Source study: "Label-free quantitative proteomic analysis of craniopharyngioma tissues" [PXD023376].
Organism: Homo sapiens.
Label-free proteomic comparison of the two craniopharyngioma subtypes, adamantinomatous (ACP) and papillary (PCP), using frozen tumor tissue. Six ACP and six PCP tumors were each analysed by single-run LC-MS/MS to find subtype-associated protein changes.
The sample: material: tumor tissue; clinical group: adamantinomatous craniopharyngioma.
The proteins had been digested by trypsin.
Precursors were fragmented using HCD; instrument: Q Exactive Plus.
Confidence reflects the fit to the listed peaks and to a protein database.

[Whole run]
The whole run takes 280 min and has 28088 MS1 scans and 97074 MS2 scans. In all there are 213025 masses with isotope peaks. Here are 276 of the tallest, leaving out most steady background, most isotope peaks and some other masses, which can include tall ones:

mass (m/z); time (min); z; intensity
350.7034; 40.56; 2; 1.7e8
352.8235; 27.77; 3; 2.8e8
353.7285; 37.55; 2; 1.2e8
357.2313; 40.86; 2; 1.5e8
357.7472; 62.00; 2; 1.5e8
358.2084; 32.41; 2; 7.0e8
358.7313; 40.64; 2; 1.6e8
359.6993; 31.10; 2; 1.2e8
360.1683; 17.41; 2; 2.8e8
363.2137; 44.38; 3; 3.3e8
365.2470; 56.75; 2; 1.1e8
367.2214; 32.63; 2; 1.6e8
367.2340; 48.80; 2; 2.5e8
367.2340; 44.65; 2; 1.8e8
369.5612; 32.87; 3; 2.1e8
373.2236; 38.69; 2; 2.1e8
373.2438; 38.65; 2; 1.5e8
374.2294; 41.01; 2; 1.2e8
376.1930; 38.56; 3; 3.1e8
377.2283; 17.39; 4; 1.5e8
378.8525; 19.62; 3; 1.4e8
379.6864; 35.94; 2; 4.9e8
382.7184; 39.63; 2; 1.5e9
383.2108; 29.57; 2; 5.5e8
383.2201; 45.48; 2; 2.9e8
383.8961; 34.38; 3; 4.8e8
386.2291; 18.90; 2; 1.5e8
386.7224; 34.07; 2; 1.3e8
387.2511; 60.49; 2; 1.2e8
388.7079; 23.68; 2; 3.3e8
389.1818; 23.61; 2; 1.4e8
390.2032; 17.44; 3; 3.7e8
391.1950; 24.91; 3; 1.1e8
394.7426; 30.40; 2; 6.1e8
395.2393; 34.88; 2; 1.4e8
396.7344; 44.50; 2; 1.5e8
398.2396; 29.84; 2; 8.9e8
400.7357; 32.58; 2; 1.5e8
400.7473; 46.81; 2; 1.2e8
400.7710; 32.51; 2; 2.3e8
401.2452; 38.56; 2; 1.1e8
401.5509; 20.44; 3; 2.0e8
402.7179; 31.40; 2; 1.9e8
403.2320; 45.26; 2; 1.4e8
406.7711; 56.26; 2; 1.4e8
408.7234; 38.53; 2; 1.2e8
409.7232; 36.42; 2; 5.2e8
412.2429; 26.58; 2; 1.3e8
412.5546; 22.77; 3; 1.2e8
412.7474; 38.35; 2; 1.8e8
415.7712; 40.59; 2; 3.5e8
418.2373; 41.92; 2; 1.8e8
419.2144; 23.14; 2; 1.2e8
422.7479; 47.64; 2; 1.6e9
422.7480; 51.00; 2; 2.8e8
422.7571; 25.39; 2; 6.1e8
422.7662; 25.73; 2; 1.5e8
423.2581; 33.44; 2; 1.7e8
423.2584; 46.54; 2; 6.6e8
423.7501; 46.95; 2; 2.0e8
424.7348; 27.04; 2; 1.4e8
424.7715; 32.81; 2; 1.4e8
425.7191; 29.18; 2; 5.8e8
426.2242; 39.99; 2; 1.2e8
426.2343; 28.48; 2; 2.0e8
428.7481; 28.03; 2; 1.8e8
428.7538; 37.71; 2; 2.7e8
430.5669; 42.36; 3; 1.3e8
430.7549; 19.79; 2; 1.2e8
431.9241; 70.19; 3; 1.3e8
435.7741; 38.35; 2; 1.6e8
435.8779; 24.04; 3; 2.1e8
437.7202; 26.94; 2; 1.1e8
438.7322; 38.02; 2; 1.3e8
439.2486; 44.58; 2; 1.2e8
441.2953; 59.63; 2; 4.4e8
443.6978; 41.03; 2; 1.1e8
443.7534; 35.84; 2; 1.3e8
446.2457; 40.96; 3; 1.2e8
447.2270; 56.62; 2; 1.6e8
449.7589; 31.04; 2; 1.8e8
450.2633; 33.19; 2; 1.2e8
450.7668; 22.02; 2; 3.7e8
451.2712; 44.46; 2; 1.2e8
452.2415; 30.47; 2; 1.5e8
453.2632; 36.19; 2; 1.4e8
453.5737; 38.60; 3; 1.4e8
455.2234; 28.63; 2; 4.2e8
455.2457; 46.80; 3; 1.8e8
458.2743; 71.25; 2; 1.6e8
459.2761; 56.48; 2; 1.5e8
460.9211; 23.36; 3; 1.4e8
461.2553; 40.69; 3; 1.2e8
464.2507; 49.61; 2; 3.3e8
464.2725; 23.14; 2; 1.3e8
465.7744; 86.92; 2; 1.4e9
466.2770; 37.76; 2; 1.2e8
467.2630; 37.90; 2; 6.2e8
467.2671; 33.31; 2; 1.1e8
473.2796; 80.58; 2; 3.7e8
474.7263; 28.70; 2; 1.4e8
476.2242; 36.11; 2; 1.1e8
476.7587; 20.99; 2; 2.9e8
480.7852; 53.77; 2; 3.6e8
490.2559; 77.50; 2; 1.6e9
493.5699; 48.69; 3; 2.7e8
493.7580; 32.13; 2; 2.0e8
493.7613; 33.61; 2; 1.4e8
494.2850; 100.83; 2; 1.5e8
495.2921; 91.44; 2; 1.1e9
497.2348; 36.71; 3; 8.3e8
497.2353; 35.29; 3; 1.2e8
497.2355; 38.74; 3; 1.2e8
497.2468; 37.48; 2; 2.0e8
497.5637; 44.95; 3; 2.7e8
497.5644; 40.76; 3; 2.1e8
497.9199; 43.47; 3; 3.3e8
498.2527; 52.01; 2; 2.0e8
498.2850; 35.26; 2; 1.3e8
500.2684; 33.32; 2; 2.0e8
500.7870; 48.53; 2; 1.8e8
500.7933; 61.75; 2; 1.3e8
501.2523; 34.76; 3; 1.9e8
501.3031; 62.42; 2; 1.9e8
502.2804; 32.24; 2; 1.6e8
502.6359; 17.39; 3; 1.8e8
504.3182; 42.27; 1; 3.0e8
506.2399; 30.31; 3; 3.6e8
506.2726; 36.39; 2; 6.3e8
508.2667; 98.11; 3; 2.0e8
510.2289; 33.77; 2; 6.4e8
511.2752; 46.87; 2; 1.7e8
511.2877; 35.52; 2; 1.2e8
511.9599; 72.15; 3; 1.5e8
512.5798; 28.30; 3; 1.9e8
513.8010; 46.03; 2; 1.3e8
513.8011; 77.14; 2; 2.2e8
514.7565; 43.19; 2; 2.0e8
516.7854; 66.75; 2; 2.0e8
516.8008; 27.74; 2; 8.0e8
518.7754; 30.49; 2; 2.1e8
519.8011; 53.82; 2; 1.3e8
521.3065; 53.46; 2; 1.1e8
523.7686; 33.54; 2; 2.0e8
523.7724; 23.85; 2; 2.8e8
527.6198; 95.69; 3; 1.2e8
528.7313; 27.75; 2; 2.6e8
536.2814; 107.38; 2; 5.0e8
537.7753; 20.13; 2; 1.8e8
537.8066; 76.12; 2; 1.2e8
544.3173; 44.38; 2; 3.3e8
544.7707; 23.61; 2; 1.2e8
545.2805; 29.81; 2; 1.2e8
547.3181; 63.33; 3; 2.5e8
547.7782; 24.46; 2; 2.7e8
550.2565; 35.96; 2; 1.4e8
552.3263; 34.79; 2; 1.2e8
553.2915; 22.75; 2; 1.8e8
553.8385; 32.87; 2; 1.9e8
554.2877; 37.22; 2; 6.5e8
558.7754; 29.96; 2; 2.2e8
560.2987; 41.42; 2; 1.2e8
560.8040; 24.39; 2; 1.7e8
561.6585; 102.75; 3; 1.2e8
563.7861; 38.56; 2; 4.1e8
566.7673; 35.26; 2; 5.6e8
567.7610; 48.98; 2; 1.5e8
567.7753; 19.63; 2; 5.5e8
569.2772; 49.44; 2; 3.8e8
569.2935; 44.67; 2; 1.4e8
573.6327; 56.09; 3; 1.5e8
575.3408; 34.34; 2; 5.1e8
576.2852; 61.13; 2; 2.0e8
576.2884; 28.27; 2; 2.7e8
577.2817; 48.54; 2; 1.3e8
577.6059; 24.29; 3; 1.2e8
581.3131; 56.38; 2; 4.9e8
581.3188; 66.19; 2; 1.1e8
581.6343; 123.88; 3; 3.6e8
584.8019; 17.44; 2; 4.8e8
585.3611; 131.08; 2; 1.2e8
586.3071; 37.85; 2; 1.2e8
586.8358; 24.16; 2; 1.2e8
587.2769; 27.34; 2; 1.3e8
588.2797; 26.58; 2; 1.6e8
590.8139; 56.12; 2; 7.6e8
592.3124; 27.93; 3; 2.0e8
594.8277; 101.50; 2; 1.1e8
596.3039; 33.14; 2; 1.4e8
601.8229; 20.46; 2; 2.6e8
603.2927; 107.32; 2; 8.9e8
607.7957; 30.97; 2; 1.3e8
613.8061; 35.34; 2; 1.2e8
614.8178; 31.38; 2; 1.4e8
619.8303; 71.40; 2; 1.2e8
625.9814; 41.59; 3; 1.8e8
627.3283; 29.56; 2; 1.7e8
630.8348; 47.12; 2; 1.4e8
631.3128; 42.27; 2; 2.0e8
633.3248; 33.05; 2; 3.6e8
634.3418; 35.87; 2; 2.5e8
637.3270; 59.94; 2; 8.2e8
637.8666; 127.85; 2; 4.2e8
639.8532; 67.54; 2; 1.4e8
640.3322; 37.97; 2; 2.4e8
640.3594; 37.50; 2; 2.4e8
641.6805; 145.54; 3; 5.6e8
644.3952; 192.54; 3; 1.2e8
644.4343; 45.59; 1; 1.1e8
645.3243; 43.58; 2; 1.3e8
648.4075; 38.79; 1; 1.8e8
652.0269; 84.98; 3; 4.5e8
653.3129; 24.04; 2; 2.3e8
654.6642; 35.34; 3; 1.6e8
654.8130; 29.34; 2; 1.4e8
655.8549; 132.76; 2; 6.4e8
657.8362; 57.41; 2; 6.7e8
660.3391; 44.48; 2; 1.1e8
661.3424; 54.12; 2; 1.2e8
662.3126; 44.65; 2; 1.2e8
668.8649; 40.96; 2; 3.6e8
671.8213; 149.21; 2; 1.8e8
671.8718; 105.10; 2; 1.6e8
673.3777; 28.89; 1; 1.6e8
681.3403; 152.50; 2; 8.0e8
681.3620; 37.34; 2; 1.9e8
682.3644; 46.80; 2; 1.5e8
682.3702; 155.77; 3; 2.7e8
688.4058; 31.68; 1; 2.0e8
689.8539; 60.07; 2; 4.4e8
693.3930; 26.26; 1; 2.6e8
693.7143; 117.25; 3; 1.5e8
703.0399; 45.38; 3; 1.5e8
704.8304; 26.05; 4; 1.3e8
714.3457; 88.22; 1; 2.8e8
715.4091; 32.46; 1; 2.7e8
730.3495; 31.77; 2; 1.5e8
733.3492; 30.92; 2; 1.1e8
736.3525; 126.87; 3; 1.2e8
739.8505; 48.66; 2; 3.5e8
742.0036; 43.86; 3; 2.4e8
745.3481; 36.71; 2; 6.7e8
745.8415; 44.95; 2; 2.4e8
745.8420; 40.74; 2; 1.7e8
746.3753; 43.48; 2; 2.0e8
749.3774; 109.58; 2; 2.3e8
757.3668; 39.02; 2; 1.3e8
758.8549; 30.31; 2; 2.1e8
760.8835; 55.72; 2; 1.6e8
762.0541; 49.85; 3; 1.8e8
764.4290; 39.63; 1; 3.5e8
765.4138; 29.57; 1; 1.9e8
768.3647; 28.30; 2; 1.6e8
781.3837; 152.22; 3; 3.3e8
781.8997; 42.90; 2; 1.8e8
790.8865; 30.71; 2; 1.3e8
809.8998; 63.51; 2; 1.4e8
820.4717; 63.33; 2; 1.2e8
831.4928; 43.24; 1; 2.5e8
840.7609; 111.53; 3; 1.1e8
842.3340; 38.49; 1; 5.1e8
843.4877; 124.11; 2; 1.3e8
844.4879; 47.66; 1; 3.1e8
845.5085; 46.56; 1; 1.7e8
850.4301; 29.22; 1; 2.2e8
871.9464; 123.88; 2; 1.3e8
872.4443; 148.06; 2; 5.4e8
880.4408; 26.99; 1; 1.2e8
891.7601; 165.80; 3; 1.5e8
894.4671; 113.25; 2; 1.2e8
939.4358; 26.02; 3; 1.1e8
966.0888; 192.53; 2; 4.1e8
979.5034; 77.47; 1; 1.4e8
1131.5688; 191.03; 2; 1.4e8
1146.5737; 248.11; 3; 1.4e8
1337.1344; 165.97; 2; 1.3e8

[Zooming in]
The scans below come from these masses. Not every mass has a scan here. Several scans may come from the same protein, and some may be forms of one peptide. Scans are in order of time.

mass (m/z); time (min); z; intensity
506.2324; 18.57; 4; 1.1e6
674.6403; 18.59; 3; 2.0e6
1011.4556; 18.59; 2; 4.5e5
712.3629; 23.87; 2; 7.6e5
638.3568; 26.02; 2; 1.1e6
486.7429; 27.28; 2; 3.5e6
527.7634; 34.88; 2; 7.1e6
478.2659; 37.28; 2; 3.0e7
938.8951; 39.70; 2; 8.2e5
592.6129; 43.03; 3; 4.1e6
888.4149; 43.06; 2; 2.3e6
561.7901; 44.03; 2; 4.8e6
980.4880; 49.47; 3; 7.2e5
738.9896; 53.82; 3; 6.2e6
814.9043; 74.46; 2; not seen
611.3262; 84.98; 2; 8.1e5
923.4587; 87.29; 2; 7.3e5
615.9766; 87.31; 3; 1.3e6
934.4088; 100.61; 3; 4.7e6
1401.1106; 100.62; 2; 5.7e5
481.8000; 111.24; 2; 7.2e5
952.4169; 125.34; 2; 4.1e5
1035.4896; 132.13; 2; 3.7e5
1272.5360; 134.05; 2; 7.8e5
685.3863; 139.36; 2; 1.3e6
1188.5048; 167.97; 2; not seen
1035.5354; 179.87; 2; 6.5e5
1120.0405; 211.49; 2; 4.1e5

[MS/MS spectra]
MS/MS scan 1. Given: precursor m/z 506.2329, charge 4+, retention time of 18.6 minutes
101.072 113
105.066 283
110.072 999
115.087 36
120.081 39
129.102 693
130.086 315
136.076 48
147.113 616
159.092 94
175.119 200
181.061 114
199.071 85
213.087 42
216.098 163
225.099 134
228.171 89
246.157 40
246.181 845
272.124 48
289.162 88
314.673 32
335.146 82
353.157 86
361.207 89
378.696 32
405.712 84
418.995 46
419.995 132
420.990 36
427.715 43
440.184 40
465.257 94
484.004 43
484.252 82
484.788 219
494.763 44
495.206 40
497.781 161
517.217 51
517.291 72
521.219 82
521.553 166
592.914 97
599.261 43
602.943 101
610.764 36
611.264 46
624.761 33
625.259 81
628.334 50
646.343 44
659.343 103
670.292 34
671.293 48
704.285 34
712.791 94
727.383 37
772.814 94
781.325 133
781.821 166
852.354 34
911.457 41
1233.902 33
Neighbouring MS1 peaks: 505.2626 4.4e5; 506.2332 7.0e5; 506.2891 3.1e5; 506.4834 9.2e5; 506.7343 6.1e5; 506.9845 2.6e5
Annotated peaks: Imm-H 110.072, y2 246.181, y1-H2O 129.102, y1 147.113, y1-NH3 130.086, b14^2 781.821, b14^3 521.553, b2 216.098, internal HS 225.099, Imm-Q 101.072, y16^3 602.943, b16^3 592.914, Imm-W 159.092, b14-H2O^2 772.814, y2-H2O 228.171, y3 361.207, b3 353.157, b2-NH3 199.071, b3-H2O 335.146, y6-H2O 628.334, internal GVD 272.124, y6 646.343, y8 911.457, b4 440.184, b11^2 624.761, y7-H2O^2 378.696
Top candidate: SQHSSSSSHWHQEGVDVK
Probability: 0.99
Protein: Endoplasmic reticulum aminopeptidase 1 (ERAP1, Q9NZ08)

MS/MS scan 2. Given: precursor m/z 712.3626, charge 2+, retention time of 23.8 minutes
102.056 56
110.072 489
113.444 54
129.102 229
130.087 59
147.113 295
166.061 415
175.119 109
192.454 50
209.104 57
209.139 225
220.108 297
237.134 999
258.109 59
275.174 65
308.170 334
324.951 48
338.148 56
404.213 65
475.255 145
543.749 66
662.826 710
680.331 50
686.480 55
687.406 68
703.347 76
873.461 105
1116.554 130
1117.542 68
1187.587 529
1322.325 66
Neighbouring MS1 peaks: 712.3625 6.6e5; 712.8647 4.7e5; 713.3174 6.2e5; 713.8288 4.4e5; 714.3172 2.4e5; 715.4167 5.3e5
Annotated peaks: b2 237.134, y13^2 662.826, y12 1187.587, Imm-H 110.072, b3 308.170, y1 147.113, y1-H2O 129.102, a2 209.139, y5 475.255, y11 1116.554, y9 873.461, precursor-H2O^2 703.347, y7 687.406, y4 404.213, y3 275.174, y1-NH3 130.087, internal AEG 258.109, internal HA 209.104, internal HAE 338.148, Imm-E 102.056
Top candidate: VHAENGELVAEGAK
Probability: 0.99
Protein: Dihydropyrimidinase-related protein 5 (DPYSL5, Q9BPU6)

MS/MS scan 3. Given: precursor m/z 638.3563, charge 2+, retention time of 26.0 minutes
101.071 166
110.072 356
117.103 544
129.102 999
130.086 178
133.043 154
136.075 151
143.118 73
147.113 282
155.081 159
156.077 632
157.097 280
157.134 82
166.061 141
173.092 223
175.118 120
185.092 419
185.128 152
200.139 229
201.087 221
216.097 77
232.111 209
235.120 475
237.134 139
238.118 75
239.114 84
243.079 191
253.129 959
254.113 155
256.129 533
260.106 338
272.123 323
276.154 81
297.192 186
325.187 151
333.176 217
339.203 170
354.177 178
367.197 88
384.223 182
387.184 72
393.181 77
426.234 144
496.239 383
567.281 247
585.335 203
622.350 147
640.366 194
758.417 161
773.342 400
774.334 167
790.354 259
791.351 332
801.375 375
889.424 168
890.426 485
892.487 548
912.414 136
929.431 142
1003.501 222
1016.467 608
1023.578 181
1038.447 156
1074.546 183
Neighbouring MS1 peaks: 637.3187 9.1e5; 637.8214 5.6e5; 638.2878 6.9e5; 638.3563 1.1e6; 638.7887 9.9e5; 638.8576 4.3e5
Annotated peaks: y2 253.129, y1 156.077, y8 892.487, b3 256.129, y2-H2O 235.120, b2 185.092, Imm-H 110.072, a2 157.097, internal PVQTIT 640.366, internal PAK 297.192, b4 384.223, b10 1023.578, y3 354.177, Imm-Q 101.071, internal PVQ 325.187, internal PVQT 426.234, b4-NH3 367.197, b3-H2O 238.118
Top candidate: SPAKPVQTITPH
Probability: 0.99
Protein: Syntaxin-binding protein 5 (STXBP5, Q5T5C0)

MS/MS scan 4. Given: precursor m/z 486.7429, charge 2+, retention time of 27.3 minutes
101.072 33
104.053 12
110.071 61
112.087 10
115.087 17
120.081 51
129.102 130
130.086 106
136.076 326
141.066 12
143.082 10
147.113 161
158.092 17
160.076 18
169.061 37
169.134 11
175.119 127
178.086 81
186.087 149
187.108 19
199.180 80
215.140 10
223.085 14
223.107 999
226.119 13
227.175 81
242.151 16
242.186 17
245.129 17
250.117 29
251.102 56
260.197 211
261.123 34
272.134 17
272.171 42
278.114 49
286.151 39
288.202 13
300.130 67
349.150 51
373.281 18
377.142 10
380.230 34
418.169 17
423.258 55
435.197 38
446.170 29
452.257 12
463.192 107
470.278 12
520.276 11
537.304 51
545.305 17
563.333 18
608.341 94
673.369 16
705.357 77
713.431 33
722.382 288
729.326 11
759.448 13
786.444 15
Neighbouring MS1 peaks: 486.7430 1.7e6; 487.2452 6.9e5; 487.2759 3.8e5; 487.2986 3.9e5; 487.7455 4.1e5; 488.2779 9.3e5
Annotated peaks: a2 223.107, Imm-Y 136.076, y6 722.382, y2 260.197, y1 147.113, internal NA 186.087, y1-H2O 129.102, internal YNAN 463.192, y1-NH3 130.086, y5 608.341, y6-NH3 705.357, internal NAN 300.130, b2 251.102, y3 423.258, y4 537.304, internal YNA 349.150, internal YN 278.114, internal YN-CO 250.117, y2-H2O 242.186, internal NA-CO 158.092, b4-H2O 418.169, y4-NH3 520.276
Top candidate: SYNANYIK
Probability: 0.99
Protein: Galactocerebrosidase (GALC, P54803)

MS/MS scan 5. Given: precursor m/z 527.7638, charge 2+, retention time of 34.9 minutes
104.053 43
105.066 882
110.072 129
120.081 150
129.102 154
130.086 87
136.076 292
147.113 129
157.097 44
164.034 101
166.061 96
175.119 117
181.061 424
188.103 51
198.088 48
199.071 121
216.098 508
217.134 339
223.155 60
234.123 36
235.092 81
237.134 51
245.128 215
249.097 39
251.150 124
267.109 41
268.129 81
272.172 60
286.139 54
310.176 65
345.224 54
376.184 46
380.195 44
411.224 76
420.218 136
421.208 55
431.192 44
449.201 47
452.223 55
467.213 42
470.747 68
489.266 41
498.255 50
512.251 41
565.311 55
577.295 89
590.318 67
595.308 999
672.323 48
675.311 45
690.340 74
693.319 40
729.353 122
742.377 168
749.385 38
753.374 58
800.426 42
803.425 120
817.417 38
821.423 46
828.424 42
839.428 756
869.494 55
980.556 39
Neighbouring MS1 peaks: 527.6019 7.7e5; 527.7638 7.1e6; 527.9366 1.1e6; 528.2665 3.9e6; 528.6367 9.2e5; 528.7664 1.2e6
Annotated peaks: y5 595.308, y7 839.428, b2 216.098, internal PF-CO 217.134, Imm-Y 136.076, internal PF 245.128, y6 742.377, y1-H2O 129.102, Imm-F 120.081, y7^2 420.218, y1 147.113, b2-NH3 199.071, y5-H2O 577.295, y1-NH3 130.086, internal PST-H2O 268.129, y3 411.224, y2 310.176, internal PST 286.139, a2 188.103, y4 498.255, b2-H2O 198.088, internal PSTY 449.201, y7-H2O 821.423, internal PFPSTY 693.319
Top candidate: SQPFPSTYK
Probability: 0.99
Protein: Galactocerebrosidase (GALC, P54803)

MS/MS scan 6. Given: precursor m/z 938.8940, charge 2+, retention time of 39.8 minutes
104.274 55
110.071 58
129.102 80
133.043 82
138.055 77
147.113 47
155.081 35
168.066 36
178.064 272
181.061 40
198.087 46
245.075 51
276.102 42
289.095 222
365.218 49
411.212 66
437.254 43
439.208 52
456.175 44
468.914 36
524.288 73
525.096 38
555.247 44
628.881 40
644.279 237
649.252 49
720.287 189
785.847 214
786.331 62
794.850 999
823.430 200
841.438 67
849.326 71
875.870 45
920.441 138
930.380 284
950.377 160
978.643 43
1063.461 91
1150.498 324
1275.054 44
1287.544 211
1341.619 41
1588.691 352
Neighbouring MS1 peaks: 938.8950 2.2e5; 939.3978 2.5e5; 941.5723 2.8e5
Annotated peaks: y14^2 794.850, y14 1588.691, y10 1150.498, precursor-NH3^2 930.380, y11^2 644.279, b2 289.095, y14-H2O^2 785.847, y11 1287.544, y6 720.287, y8 950.377, y9 1063.461, a1 133.043, y7 849.326, y14-NH3^2 786.331, Imm-H 110.071, internal PGFH 439.208, y5 649.252, y2 276.102, internal PG 155.081
Top candidate: C(+57.02)QPGFHSLTEAGC(+57.02)RPC(+57.02)
Probability: 0.99
Protein: Laminin subunit gamma-1 (LAMC1, P11047)

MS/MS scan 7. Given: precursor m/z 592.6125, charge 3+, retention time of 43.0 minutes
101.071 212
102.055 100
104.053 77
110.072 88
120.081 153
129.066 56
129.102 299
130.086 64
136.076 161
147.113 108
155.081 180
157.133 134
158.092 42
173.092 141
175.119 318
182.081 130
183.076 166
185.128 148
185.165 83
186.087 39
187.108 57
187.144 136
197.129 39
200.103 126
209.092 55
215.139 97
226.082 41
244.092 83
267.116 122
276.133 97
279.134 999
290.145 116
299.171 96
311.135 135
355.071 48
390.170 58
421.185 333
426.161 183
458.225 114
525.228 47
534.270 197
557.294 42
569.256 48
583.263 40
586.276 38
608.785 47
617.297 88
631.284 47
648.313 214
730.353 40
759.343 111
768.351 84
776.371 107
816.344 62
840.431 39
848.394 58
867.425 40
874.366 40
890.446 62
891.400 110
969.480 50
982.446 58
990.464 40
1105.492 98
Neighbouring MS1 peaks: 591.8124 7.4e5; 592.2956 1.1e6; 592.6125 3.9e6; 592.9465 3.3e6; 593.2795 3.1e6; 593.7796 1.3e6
Annotated peaks: y3 421.185, y1 175.119, y5 648.313, Imm-Q 101.071, y4 534.270, b4-H2O 426.161, b2-H2O 183.076, a2 173.092, b3-H2O 311.135, y2 290.145, internal DVKD 458.225, y6-NH3 759.343, y7 891.400, y6 776.371, a1 102.055, y9 1105.492, y10^2 617.297, b7-H2O 768.351, Imm-M 104.053, b9-H2O 982.446, y10-NH3^2 608.785, y5-NH3 631.284, b5-H2O 525.228, y1-NH3 158.092, y7-NH3 874.366, y8 990.464, b8-H2O 867.425
Top candidate: EAQDVKDVDQNLMDR
Probability: 0.99
Protein: Laminin subunit gamma-1 (LAMC1, P11047)

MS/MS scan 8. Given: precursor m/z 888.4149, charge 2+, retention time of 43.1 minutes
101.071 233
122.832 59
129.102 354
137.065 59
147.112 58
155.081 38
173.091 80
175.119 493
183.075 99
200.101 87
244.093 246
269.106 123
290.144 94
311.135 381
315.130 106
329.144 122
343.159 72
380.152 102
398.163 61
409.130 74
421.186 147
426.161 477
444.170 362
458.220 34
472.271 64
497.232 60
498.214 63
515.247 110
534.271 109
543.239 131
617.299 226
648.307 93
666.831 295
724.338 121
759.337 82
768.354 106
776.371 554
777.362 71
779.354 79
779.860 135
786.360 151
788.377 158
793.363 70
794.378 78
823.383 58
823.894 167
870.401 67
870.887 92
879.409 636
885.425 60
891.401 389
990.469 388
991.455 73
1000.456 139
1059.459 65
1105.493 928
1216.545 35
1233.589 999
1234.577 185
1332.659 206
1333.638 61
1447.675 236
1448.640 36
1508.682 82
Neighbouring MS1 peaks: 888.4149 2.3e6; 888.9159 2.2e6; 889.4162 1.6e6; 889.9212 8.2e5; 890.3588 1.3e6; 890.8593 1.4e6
The same neutral mass as scan 7, in a different charge state and at about the same time. The peaks in common include scan 7's y3, y4, y5, y6, y7, y8, y9 and y10^2.
Annotated peaks: y10 1233.589, y9 1105.493, precursor-H2O^2 879.409, y6 776.371, y1 175.119, b4-H2O 426.161, y7 891.401, y8 990.469, b3-H2O 311.135, b4 444.170, y11^2 666.831, internal QD 244.093, y12 1447.675, Imm-Q 101.071, y10^2 617.299, y11 1332.659, y14^2 823.894, y13^2 788.377, b7 786.360, y3 421.186, b9 1000.456, y13-NH3^2 779.860, b5 543.239, b3 329.144, y12^2 724.338, a5 515.247, y4 534.271, b7-H2O 768.354, internal AQD 315.130, b2-H2O 183.075, y2 290.144, y5 648.307, internal AQ 200.101, y6-NH3 759.337, a2 173.091, internal QDV 343.159, b8 885.425, y10-NH3 1216.545, internal DVKD 458.220
Top candidate: EAQDVKDVDQNLMDR
Probability: 0.99
Protein: Laminin subunit gamma-1 (LAMC1, P11047)

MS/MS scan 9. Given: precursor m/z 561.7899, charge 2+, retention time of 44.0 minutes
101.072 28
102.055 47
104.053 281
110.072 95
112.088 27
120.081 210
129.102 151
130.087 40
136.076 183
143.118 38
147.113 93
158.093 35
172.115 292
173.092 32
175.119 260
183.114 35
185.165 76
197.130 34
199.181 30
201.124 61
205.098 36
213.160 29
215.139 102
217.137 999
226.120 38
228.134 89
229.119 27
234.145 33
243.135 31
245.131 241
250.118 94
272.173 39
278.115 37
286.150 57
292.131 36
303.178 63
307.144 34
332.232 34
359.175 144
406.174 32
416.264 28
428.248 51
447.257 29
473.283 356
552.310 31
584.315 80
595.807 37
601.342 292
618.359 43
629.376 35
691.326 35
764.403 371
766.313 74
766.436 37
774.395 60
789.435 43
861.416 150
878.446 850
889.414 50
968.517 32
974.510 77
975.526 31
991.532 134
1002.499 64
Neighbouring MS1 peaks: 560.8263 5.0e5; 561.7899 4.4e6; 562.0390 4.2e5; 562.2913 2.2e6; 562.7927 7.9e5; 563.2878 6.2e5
Annotated peaks: a2 217.137, y7 878.446, y6 764.403, y4 473.283, y5 601.342, Imm-M 104.053, y1 175.119, b2 245.131, Imm-Y 136.076, y7-NH3 861.416, b3 359.175, y8 991.532, internal NY-CO 250.118, internal LN 228.134, y5-NH3 584.315, y8-NH3 974.510, y2 303.178, y2-NH3 286.150, internal NY 278.115, internal YQ 292.131, y1-NH3 158.093, internal NYQ 406.174, y3 416.264, Imm-Q 101.072, Imm-R-NH3 112.088
Top candidate: MLNYQGLQR
Probability: 0.99
Protein: Galactocerebrosidase (GALC, P54803)

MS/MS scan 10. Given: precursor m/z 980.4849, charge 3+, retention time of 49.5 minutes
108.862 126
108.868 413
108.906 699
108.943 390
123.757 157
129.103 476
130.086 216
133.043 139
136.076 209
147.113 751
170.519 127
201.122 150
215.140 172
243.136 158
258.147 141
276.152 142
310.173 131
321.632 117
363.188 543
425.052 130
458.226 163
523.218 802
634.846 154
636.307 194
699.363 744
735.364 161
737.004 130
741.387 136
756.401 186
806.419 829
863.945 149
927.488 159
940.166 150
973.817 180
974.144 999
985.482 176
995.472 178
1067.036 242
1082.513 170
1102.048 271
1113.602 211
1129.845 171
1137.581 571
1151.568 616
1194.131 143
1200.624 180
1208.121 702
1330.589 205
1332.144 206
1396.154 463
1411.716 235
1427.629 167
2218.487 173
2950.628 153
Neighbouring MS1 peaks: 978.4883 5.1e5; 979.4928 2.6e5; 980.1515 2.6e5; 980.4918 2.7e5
Annotated peaks: precursor-NH3^3 974.144, y7 806.419, y4 523.218, y1 147.113, b13^2 699.363, b22^2 1208.121, b21^2 1151.568, y3 363.188, y1-H2O 129.103, b25^2 1396.154, b20^2 1102.048, y1-NH3 130.086, Imm-Y 136.076, y5 636.307, precursor-H2O^3 973.817, internal EI-CO 215.140, y12 1427.629, internal SQEI 458.226, y6 735.364, internal EI 243.136, b12^2 634.846, internal IS 201.122, b16^2 863.945, y2 276.152, y2-H2O 258.147, Imm-C(cam) 133.043
Top candidate: RRPVSVSPSSSQEISENQYAVIC(+57.02)SEK as its M+2 isotope
Probability: 0.90
Protein: Syntaxin-binding protein 5 (STXBP5, Q5T5C0)

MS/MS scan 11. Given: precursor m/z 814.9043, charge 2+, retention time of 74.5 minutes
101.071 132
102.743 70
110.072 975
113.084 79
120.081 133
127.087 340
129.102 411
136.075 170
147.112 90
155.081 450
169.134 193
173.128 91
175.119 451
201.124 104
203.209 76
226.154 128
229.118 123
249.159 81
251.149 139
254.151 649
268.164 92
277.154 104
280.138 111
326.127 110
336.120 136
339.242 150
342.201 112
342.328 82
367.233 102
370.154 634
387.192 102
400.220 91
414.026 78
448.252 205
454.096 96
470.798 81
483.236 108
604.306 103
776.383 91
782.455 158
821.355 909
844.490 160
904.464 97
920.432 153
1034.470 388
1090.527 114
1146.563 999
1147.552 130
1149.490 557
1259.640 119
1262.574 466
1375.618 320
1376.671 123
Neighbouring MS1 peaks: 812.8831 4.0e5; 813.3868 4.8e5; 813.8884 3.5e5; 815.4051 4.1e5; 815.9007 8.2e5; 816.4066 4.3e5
Annotated peaks: y8 821.355, b3 254.151, y11 1149.490, y12 1262.574, y1 175.119, b2 155.081, y10 1034.470, a2 127.087, y9 920.432, a4 339.242, a3 226.154, internal LLD 342.201, y6 604.306, b4 367.233
Top candidate: GPVLLDNVGC(+57.02)AGTEAR
Probability: 0.99
Protein: Scavenger receptor cysteine-rich domain-containing group B protein (SSC4D, Q8WTU2)

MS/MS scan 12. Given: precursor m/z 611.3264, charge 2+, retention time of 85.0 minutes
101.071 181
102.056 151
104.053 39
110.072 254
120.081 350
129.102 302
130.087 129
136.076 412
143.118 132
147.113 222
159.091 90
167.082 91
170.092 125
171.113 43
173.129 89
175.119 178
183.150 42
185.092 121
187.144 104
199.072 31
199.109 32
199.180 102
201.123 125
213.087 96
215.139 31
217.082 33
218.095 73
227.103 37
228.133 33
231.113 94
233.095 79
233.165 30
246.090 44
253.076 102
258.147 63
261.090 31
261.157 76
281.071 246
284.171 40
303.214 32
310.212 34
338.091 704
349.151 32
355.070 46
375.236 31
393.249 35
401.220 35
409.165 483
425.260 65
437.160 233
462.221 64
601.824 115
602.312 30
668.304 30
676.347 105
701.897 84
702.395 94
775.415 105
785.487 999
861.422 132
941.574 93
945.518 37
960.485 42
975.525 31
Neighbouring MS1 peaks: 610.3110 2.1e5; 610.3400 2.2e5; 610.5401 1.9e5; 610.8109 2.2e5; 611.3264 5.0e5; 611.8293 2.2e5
Annotated peaks: y7 785.487, b3 338.091, a4 409.165, Imm-H 110.072, b2 281.071, b4 437.160, y1 175.119, a2 253.076, y9 941.574, y7^2 393.249, internal VPL 310.212, y3 375.236, precursor-H2O^2 602.312
Top candidate: C(+39.99)HGVPLVTISR
Probability: 0.40
Other candidates: other [0.60]
Protein: Dihydropyrimidinase-related protein 5 (DPYSL5, Q9BPU6) (or a close relative), if the peptide is right

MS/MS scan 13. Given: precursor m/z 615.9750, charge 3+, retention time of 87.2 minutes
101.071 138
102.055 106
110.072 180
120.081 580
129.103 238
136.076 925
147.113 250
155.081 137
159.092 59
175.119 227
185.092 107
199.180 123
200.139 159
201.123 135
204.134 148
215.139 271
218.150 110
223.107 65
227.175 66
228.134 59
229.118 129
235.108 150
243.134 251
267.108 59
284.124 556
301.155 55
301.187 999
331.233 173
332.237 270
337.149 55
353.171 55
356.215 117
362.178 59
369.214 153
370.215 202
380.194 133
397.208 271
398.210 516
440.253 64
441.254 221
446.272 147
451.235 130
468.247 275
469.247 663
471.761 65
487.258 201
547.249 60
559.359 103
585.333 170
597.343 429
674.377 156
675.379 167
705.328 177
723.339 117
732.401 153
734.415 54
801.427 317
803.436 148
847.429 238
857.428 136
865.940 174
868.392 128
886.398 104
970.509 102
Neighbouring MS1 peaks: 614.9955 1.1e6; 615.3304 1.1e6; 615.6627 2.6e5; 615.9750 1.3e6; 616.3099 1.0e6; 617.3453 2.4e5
Annotated peaks: y3 301.187, Imm-Y 136.076, Imm-F 120.081, y1 147.113, y8 847.429, y1-H2O 129.103, Imm-H 110.072, b6-H2O 705.328, y6 585.333, y7 732.401, y2 204.134, Imm-Q 101.071, b3 380.194, b7-H2O 868.392, b6 723.339, a1 102.055, b7 886.398, y9-H2O^2 471.761, b2 267.108, b6^2 362.178, b6-H2O^2 353.171
Top candidate: EHLQQSYIDFGNIPGK
Probability: 0.99
Protein: NIPA-like protein 2 (NIPAL2, Q9H841)

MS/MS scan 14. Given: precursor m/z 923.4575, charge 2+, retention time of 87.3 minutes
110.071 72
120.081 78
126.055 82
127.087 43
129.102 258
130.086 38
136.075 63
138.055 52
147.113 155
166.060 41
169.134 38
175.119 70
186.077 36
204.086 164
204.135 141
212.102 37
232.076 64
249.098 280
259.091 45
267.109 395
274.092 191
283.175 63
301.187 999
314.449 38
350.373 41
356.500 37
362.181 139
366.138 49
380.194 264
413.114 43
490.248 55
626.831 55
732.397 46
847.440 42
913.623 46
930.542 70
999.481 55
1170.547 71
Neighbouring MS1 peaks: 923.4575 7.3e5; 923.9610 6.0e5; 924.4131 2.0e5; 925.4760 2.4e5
The same neutral mass as scan 13, at another charge and at about the same time. Recurring here: that scan's b2, b3, y1, y2, y3, y7 and y8.
Annotated peaks: y3 301.187, b2 267.109, b2-H2O 249.098, b3 380.194, y1-H2O 129.102, y1 147.113, y2 204.135, b3-H2O 362.181, Imm-F 120.081, Imm-H 110.071, y3-H2O 283.175, Imm-Y 136.075, b4-H2O 490.248, b8 999.481, y7 732.397, y8 847.440, y1-NH3 130.086
Top candidate: EHLQQSYIDFGNIPGK
Probability: 0.90
Protein: NIPA-like protein 2 (NIPAL2, Q9H841)

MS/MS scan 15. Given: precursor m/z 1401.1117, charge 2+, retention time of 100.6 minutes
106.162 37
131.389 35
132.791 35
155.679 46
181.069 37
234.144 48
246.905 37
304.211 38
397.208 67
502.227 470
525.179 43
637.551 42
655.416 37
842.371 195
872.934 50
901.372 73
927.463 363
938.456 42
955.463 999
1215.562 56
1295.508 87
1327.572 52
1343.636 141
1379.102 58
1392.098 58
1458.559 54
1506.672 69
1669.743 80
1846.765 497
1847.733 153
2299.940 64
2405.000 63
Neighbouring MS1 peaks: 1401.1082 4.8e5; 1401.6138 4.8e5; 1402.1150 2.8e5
Annotated peaks: b8 955.463, y15 1846.765, b4 502.227, a8 927.463, b7 842.371, b11 1343.636, y11 1295.508, b13 1669.743, y7 901.372, b12 1506.672, y3 397.208, y19 2299.940, b20 2405.000, precursor-H2O^2 1392.098, b10 1215.562, y12 1458.559, y2 234.144
Top candidate: TREDGPWIPYQYYSGSC(+57.02)ENTYSK
Probability: 0.90
Protein: Laminin subunit gamma-1 (LAMC1, P11047)

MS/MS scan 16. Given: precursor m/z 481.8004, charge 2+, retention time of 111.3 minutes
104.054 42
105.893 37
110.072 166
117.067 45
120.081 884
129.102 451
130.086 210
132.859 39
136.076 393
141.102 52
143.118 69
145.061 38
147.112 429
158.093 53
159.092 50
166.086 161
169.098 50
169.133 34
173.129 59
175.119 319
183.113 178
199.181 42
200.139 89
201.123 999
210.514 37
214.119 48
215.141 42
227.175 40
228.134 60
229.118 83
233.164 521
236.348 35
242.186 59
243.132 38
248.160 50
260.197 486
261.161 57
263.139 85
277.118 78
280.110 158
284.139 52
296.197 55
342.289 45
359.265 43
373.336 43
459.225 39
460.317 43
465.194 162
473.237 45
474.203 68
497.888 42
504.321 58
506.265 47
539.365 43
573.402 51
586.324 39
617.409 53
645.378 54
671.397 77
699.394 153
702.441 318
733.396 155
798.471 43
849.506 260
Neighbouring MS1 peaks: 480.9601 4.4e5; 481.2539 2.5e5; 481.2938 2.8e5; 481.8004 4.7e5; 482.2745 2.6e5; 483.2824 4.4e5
Annotated peaks: Imm-F 120.081, a2 233.164, y2 260.197, y1-H2O 129.102, y1 147.112, y6 702.441, y7 849.506, y1-NH3 130.086, y2-H2O 242.186, b2 261.161, y5 573.402, b7-H2O 798.471, y3 359.265, y4 460.317, b5-H2O 586.324
Top candidate: IFELTVIK
Probability: 0.99
Protein: CUGBP Elav-like family member 3 (CELF3, Q5SZQ8)

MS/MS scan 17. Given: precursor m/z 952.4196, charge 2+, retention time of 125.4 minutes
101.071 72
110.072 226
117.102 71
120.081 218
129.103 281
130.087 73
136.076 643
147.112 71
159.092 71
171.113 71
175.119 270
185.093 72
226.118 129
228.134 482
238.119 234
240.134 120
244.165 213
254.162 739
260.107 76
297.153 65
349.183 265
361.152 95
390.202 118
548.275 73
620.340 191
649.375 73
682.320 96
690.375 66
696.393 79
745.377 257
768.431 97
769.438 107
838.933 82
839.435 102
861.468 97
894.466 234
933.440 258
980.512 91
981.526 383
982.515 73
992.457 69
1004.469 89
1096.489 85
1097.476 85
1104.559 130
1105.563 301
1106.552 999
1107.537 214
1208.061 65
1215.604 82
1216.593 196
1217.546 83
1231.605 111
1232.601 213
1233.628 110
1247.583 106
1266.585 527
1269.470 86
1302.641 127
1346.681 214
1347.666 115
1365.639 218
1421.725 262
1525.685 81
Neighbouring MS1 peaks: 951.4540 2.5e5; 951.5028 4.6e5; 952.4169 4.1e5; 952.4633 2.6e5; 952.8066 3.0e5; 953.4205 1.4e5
Annotated peaks: y10 1106.552, Imm-Y 136.076, y11 1266.585, y1 175.119, y3 349.183, y8 894.466, y12 1365.639, Imm-F 120.081, b4-H2O 361.152, y13 1525.685, b3-H2O 260.107, y9-NH3 992.457, y6 690.375
Top candidate: GGYTC(+57.02)VC(+57.02)PDGFLLDSSR
Probability: 0.99
Protein: Latent-transforming growth factor beta-binding protein 4 (LTBP4, Q8N2S1)

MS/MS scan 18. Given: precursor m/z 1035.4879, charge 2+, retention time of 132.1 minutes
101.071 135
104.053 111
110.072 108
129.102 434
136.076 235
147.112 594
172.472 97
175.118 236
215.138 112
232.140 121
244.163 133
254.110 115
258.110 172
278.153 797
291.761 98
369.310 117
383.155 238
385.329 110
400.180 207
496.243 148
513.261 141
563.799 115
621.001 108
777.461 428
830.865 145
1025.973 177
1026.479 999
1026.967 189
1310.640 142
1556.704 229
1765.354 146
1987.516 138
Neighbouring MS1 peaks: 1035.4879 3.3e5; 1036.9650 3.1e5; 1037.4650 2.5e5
Annotated peaks: precursor-NH3^2 1026.479, y2 278.153, y1 147.112, y1-H2O 129.102, b4-NH3 383.155, Imm-Y 136.076, y12 1556.704, b4 400.180, precursor-H2O^2 1025.973, b2 258.110, b5-NH3 496.243, b14-H2O^2 830.865, y10 1310.640, b5 513.261, a1 101.071, Imm-M 104.053
Top candidate: QEAAIMDYNRDIEEIMK as its M+1 isotope
Probability: 0.90
Protein: Laminin subunit gamma-1 (LAMC1, P11047)

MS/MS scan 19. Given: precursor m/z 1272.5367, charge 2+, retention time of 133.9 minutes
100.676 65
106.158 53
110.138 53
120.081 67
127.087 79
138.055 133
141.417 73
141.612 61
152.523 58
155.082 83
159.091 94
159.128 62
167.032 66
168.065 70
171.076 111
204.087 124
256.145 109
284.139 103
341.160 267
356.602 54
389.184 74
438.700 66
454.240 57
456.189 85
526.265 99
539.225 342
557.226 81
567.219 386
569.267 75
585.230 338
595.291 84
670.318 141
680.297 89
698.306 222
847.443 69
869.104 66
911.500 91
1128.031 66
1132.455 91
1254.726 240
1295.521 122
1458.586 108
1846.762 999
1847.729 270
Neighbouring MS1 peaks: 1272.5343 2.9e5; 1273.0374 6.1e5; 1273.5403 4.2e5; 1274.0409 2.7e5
Compared with scan 15, the neutral mass is about 257.15 Da lighter. Shared peaks include scan 15's y11, y12 and y15. Shifted by that mass: scan 15's b7 to 585.230 (b5 here).
Annotated peaks: y15 1846.762, b5-H2O 567.219, b5 585.230, internal GPW 341.160, y11 1295.521, internal PW-CO 256.145, y12 1458.586, internal PW 284.139, Imm-W 159.091, y10 1132.455, b6-H2O 680.297, internal DGPW 456.189, internal GP 155.082, internal GP-CO 127.087, internal PYQ 389.184
Top candidate: EDGPWIPYQYYSGSC(+57.02)ENTYSK
Probability: 0.90
Protein: Laminin subunit gamma-1 (LAMC1, P11047)

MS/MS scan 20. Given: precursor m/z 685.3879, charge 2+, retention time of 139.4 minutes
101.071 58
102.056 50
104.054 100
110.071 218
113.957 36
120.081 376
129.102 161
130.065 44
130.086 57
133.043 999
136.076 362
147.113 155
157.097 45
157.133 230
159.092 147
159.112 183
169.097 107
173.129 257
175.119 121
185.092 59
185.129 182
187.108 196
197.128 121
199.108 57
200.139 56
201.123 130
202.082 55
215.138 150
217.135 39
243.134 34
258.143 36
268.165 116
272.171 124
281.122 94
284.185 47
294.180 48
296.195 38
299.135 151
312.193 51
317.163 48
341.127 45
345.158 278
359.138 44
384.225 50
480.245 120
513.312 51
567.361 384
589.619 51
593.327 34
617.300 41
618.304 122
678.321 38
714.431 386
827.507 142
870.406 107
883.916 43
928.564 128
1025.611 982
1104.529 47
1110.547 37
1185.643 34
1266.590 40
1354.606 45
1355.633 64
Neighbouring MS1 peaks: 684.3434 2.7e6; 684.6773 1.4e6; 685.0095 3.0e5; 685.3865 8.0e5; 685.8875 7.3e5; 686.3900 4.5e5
Annotated peaks: Imm-C(cam) 133.043, y9 1025.611, y6 714.431, y5 567.361, Imm-F 120.081, b3 345.158, a2 157.133, b2 185.129, y7 827.507, y8 928.564, y2 272.171, y1 175.119, internal PTI 312.193, y9^2 513.312, internal PTI-H2O 294.180, a3 317.163, internal C(+57.02)PT-H2O 341.127, internal C(+57.02)PT 359.138, internal PVV 296.195, y10 1185.643, y10^2 593.327
Top candidate: ALC(+57.02)PTIFPVVPR
Probability: 0.99
Protein: Long-chain-fatty-acid--CoA ligase 6 (ACSL6, Q9UKU0)

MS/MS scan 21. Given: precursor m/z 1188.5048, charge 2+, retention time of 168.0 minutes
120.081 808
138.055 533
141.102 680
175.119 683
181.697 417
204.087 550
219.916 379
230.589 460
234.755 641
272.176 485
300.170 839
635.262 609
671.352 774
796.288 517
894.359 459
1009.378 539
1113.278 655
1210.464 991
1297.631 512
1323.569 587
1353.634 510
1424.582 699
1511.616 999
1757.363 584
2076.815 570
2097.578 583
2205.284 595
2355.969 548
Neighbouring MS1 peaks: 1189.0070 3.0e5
Annotated peaks: y14 1511.616, y11 1210.464, b2 300.170, Imm-F 120.081, y13 1424.582, y1 175.119, y5 635.262, y12 1323.569, y19 2076.815, y9 1009.378, a2 272.176, y8 894.359
Top candidate: LWSSEDFSTLNSDMGAGC(+57.02)WGR
Probability: 0.90
Protein: Galactocerebrosidase (GALC, P54803)

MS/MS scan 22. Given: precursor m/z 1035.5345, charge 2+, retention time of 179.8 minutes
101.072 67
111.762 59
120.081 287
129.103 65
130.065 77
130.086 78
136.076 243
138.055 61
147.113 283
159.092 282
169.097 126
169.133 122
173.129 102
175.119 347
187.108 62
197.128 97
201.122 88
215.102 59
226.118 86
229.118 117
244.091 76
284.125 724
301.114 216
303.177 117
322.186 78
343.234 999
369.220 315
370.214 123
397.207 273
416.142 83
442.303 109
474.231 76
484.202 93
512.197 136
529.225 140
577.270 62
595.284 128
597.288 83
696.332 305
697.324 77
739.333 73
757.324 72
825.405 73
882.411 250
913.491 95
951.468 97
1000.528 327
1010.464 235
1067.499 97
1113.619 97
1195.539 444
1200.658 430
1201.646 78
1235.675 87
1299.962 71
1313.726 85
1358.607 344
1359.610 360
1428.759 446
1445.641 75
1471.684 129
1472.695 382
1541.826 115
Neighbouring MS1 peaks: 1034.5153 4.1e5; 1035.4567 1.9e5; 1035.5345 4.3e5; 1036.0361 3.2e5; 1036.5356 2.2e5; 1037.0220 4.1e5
Annotated peaks: y3 343.234, y13 1428.759, y11 1200.658, y9 1000.528, y1 147.113, internal GNE 301.114, b5 529.225, b5-NH3 512.197, b2 229.118, y14 1541.826, y4 442.303, y10 1113.619, y8 913.491, a2 201.122, y12 1313.726, internal DGNE 416.142, y1-NH3 130.086, b7-H2O 739.333, b7 757.324, y1-H2O 129.103
Top candidate: LDGNELDLSLSDLNEVPVK
Probability: 0.99
Protein: Leucine-rich repeat-containing protein 59 (LRRC59, Q96AG4)

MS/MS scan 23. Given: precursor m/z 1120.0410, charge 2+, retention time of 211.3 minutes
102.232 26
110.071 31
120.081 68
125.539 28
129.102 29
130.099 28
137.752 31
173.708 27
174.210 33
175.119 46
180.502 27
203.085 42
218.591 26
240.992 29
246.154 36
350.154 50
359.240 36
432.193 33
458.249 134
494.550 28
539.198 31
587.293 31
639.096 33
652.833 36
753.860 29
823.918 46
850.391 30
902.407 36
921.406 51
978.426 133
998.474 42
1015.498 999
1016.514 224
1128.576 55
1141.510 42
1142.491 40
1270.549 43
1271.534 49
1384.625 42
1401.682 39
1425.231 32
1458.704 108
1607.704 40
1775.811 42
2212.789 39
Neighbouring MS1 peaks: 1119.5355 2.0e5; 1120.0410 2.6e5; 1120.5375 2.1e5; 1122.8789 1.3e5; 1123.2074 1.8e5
Annotated peaks: y8 1015.498, y3 458.249, y12 1458.704, Imm-F 120.081, y9 1128.576, b3 350.154, y1 175.119, b2 203.085, y8-NH3 998.474, y15 1775.811, y11 1401.682, internal TGC(+57.02)L 432.193, y4 587.293
Top candidate: MAFLDTTGC(+57.02)LIPPAYEPWR as its M+1 isotope
Probability: 0.99
Protein: Syntaxin-binding protein 5 (STXBP5, Q5T5C0)

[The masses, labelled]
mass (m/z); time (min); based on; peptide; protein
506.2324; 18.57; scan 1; SQHSSSSSHWHQEGVDVK; ERAP1
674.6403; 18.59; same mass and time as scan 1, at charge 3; SQHSSSSSHWHQEGVDVK; ERAP1
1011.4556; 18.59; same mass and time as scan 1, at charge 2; SQHSSSSSHWHQEGVDVK; ERAP1
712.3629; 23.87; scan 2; VHAENGELVAEGAK; DPYSL5
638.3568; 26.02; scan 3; SPAKPVQTITPH; STXBP5
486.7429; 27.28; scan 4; SYNANYIK; GALC
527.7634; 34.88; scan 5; SQPFPSTYK; GALC
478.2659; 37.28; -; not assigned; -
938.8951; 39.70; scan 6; C(+57.02)QPGFHSLTEAGC(+57.02)RPC(+57.02); LAMC1
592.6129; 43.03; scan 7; EAQDVKDVDQNLMDR; LAMC1
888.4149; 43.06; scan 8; EAQDVKDVDQNLMDR; LAMC1
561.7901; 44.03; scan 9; MLNYQGLQR; GALC
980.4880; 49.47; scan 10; RRPVSVSPSSSQEISENQYAVIC(+57.02)SEK as its M+2 isotope; STXBP5
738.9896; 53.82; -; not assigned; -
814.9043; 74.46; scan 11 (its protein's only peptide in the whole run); GPVLLDNVGC(+57.02)AGTEAR; SSC4D (rests on one peptide)
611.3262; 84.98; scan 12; C(+39.99)HGVPLVTISR (only a guess); DPYSL5 (or a close relative), if the peptide is right
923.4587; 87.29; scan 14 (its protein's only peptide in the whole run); EHLQQSYIDFGNIPGK; NIPAL2 (rests on one peptide)
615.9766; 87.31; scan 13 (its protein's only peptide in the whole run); EHLQQSYIDFGNIPGK; NIPAL2 (rests on one peptide)
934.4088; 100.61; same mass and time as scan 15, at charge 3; TREDGPWIPYQYYSGSC(+57.02)ENTYSK; LAMC1
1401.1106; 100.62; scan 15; TREDGPWIPYQYYSGSC(+57.02)ENTYSK; LAMC1
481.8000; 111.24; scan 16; IFELTVIK; CELF3
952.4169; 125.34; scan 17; GGYTC(+57.02)VC(+57.02)PDGFLLDSSR; LTBP4
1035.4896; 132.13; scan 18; QEAAIMDYNRDIEEIMK as its M+1 isotope; LAMC1
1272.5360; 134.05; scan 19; EDGPWIPYQYYSGSC(+57.02)ENTYSK; LAMC1
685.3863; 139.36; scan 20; ALC(+57.02)PTIFPVVPR; ACSL6
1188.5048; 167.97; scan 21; LWSSEDFSTLNSDMGAGC(+57.02)WGR; GALC
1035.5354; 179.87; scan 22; LDGNELDLSLSDLNEVPVK; LRRC59
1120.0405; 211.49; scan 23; MAFLDTTGC(+57.02)LIPPAYEPWR as its M+1 isotope; STXBP5

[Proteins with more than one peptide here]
- Scans 3, 10 and 23: 3 peptides of Syntaxin-binding protein 5 (STXBP5, Q5T5C0). These scans cover residues 268-279, 861-879 and 896-921 of its 1151 residues.
- Scans 4, 5, 9 and 21: 4 peptides of Galactocerebrosidase (GALC, P54803). These scans cover residues 200-207, 212-220, 270-290 and 483-491 of its 685 residues.
- Scans 6, 7, 8, 15, 18 and 19: 5 peptides of Laminin subunit gamma-1 (LAMC1, P11047). These scans cover residues 166-188, 430-445, 1088-1102 and 1568-1584 of its 1609 residues.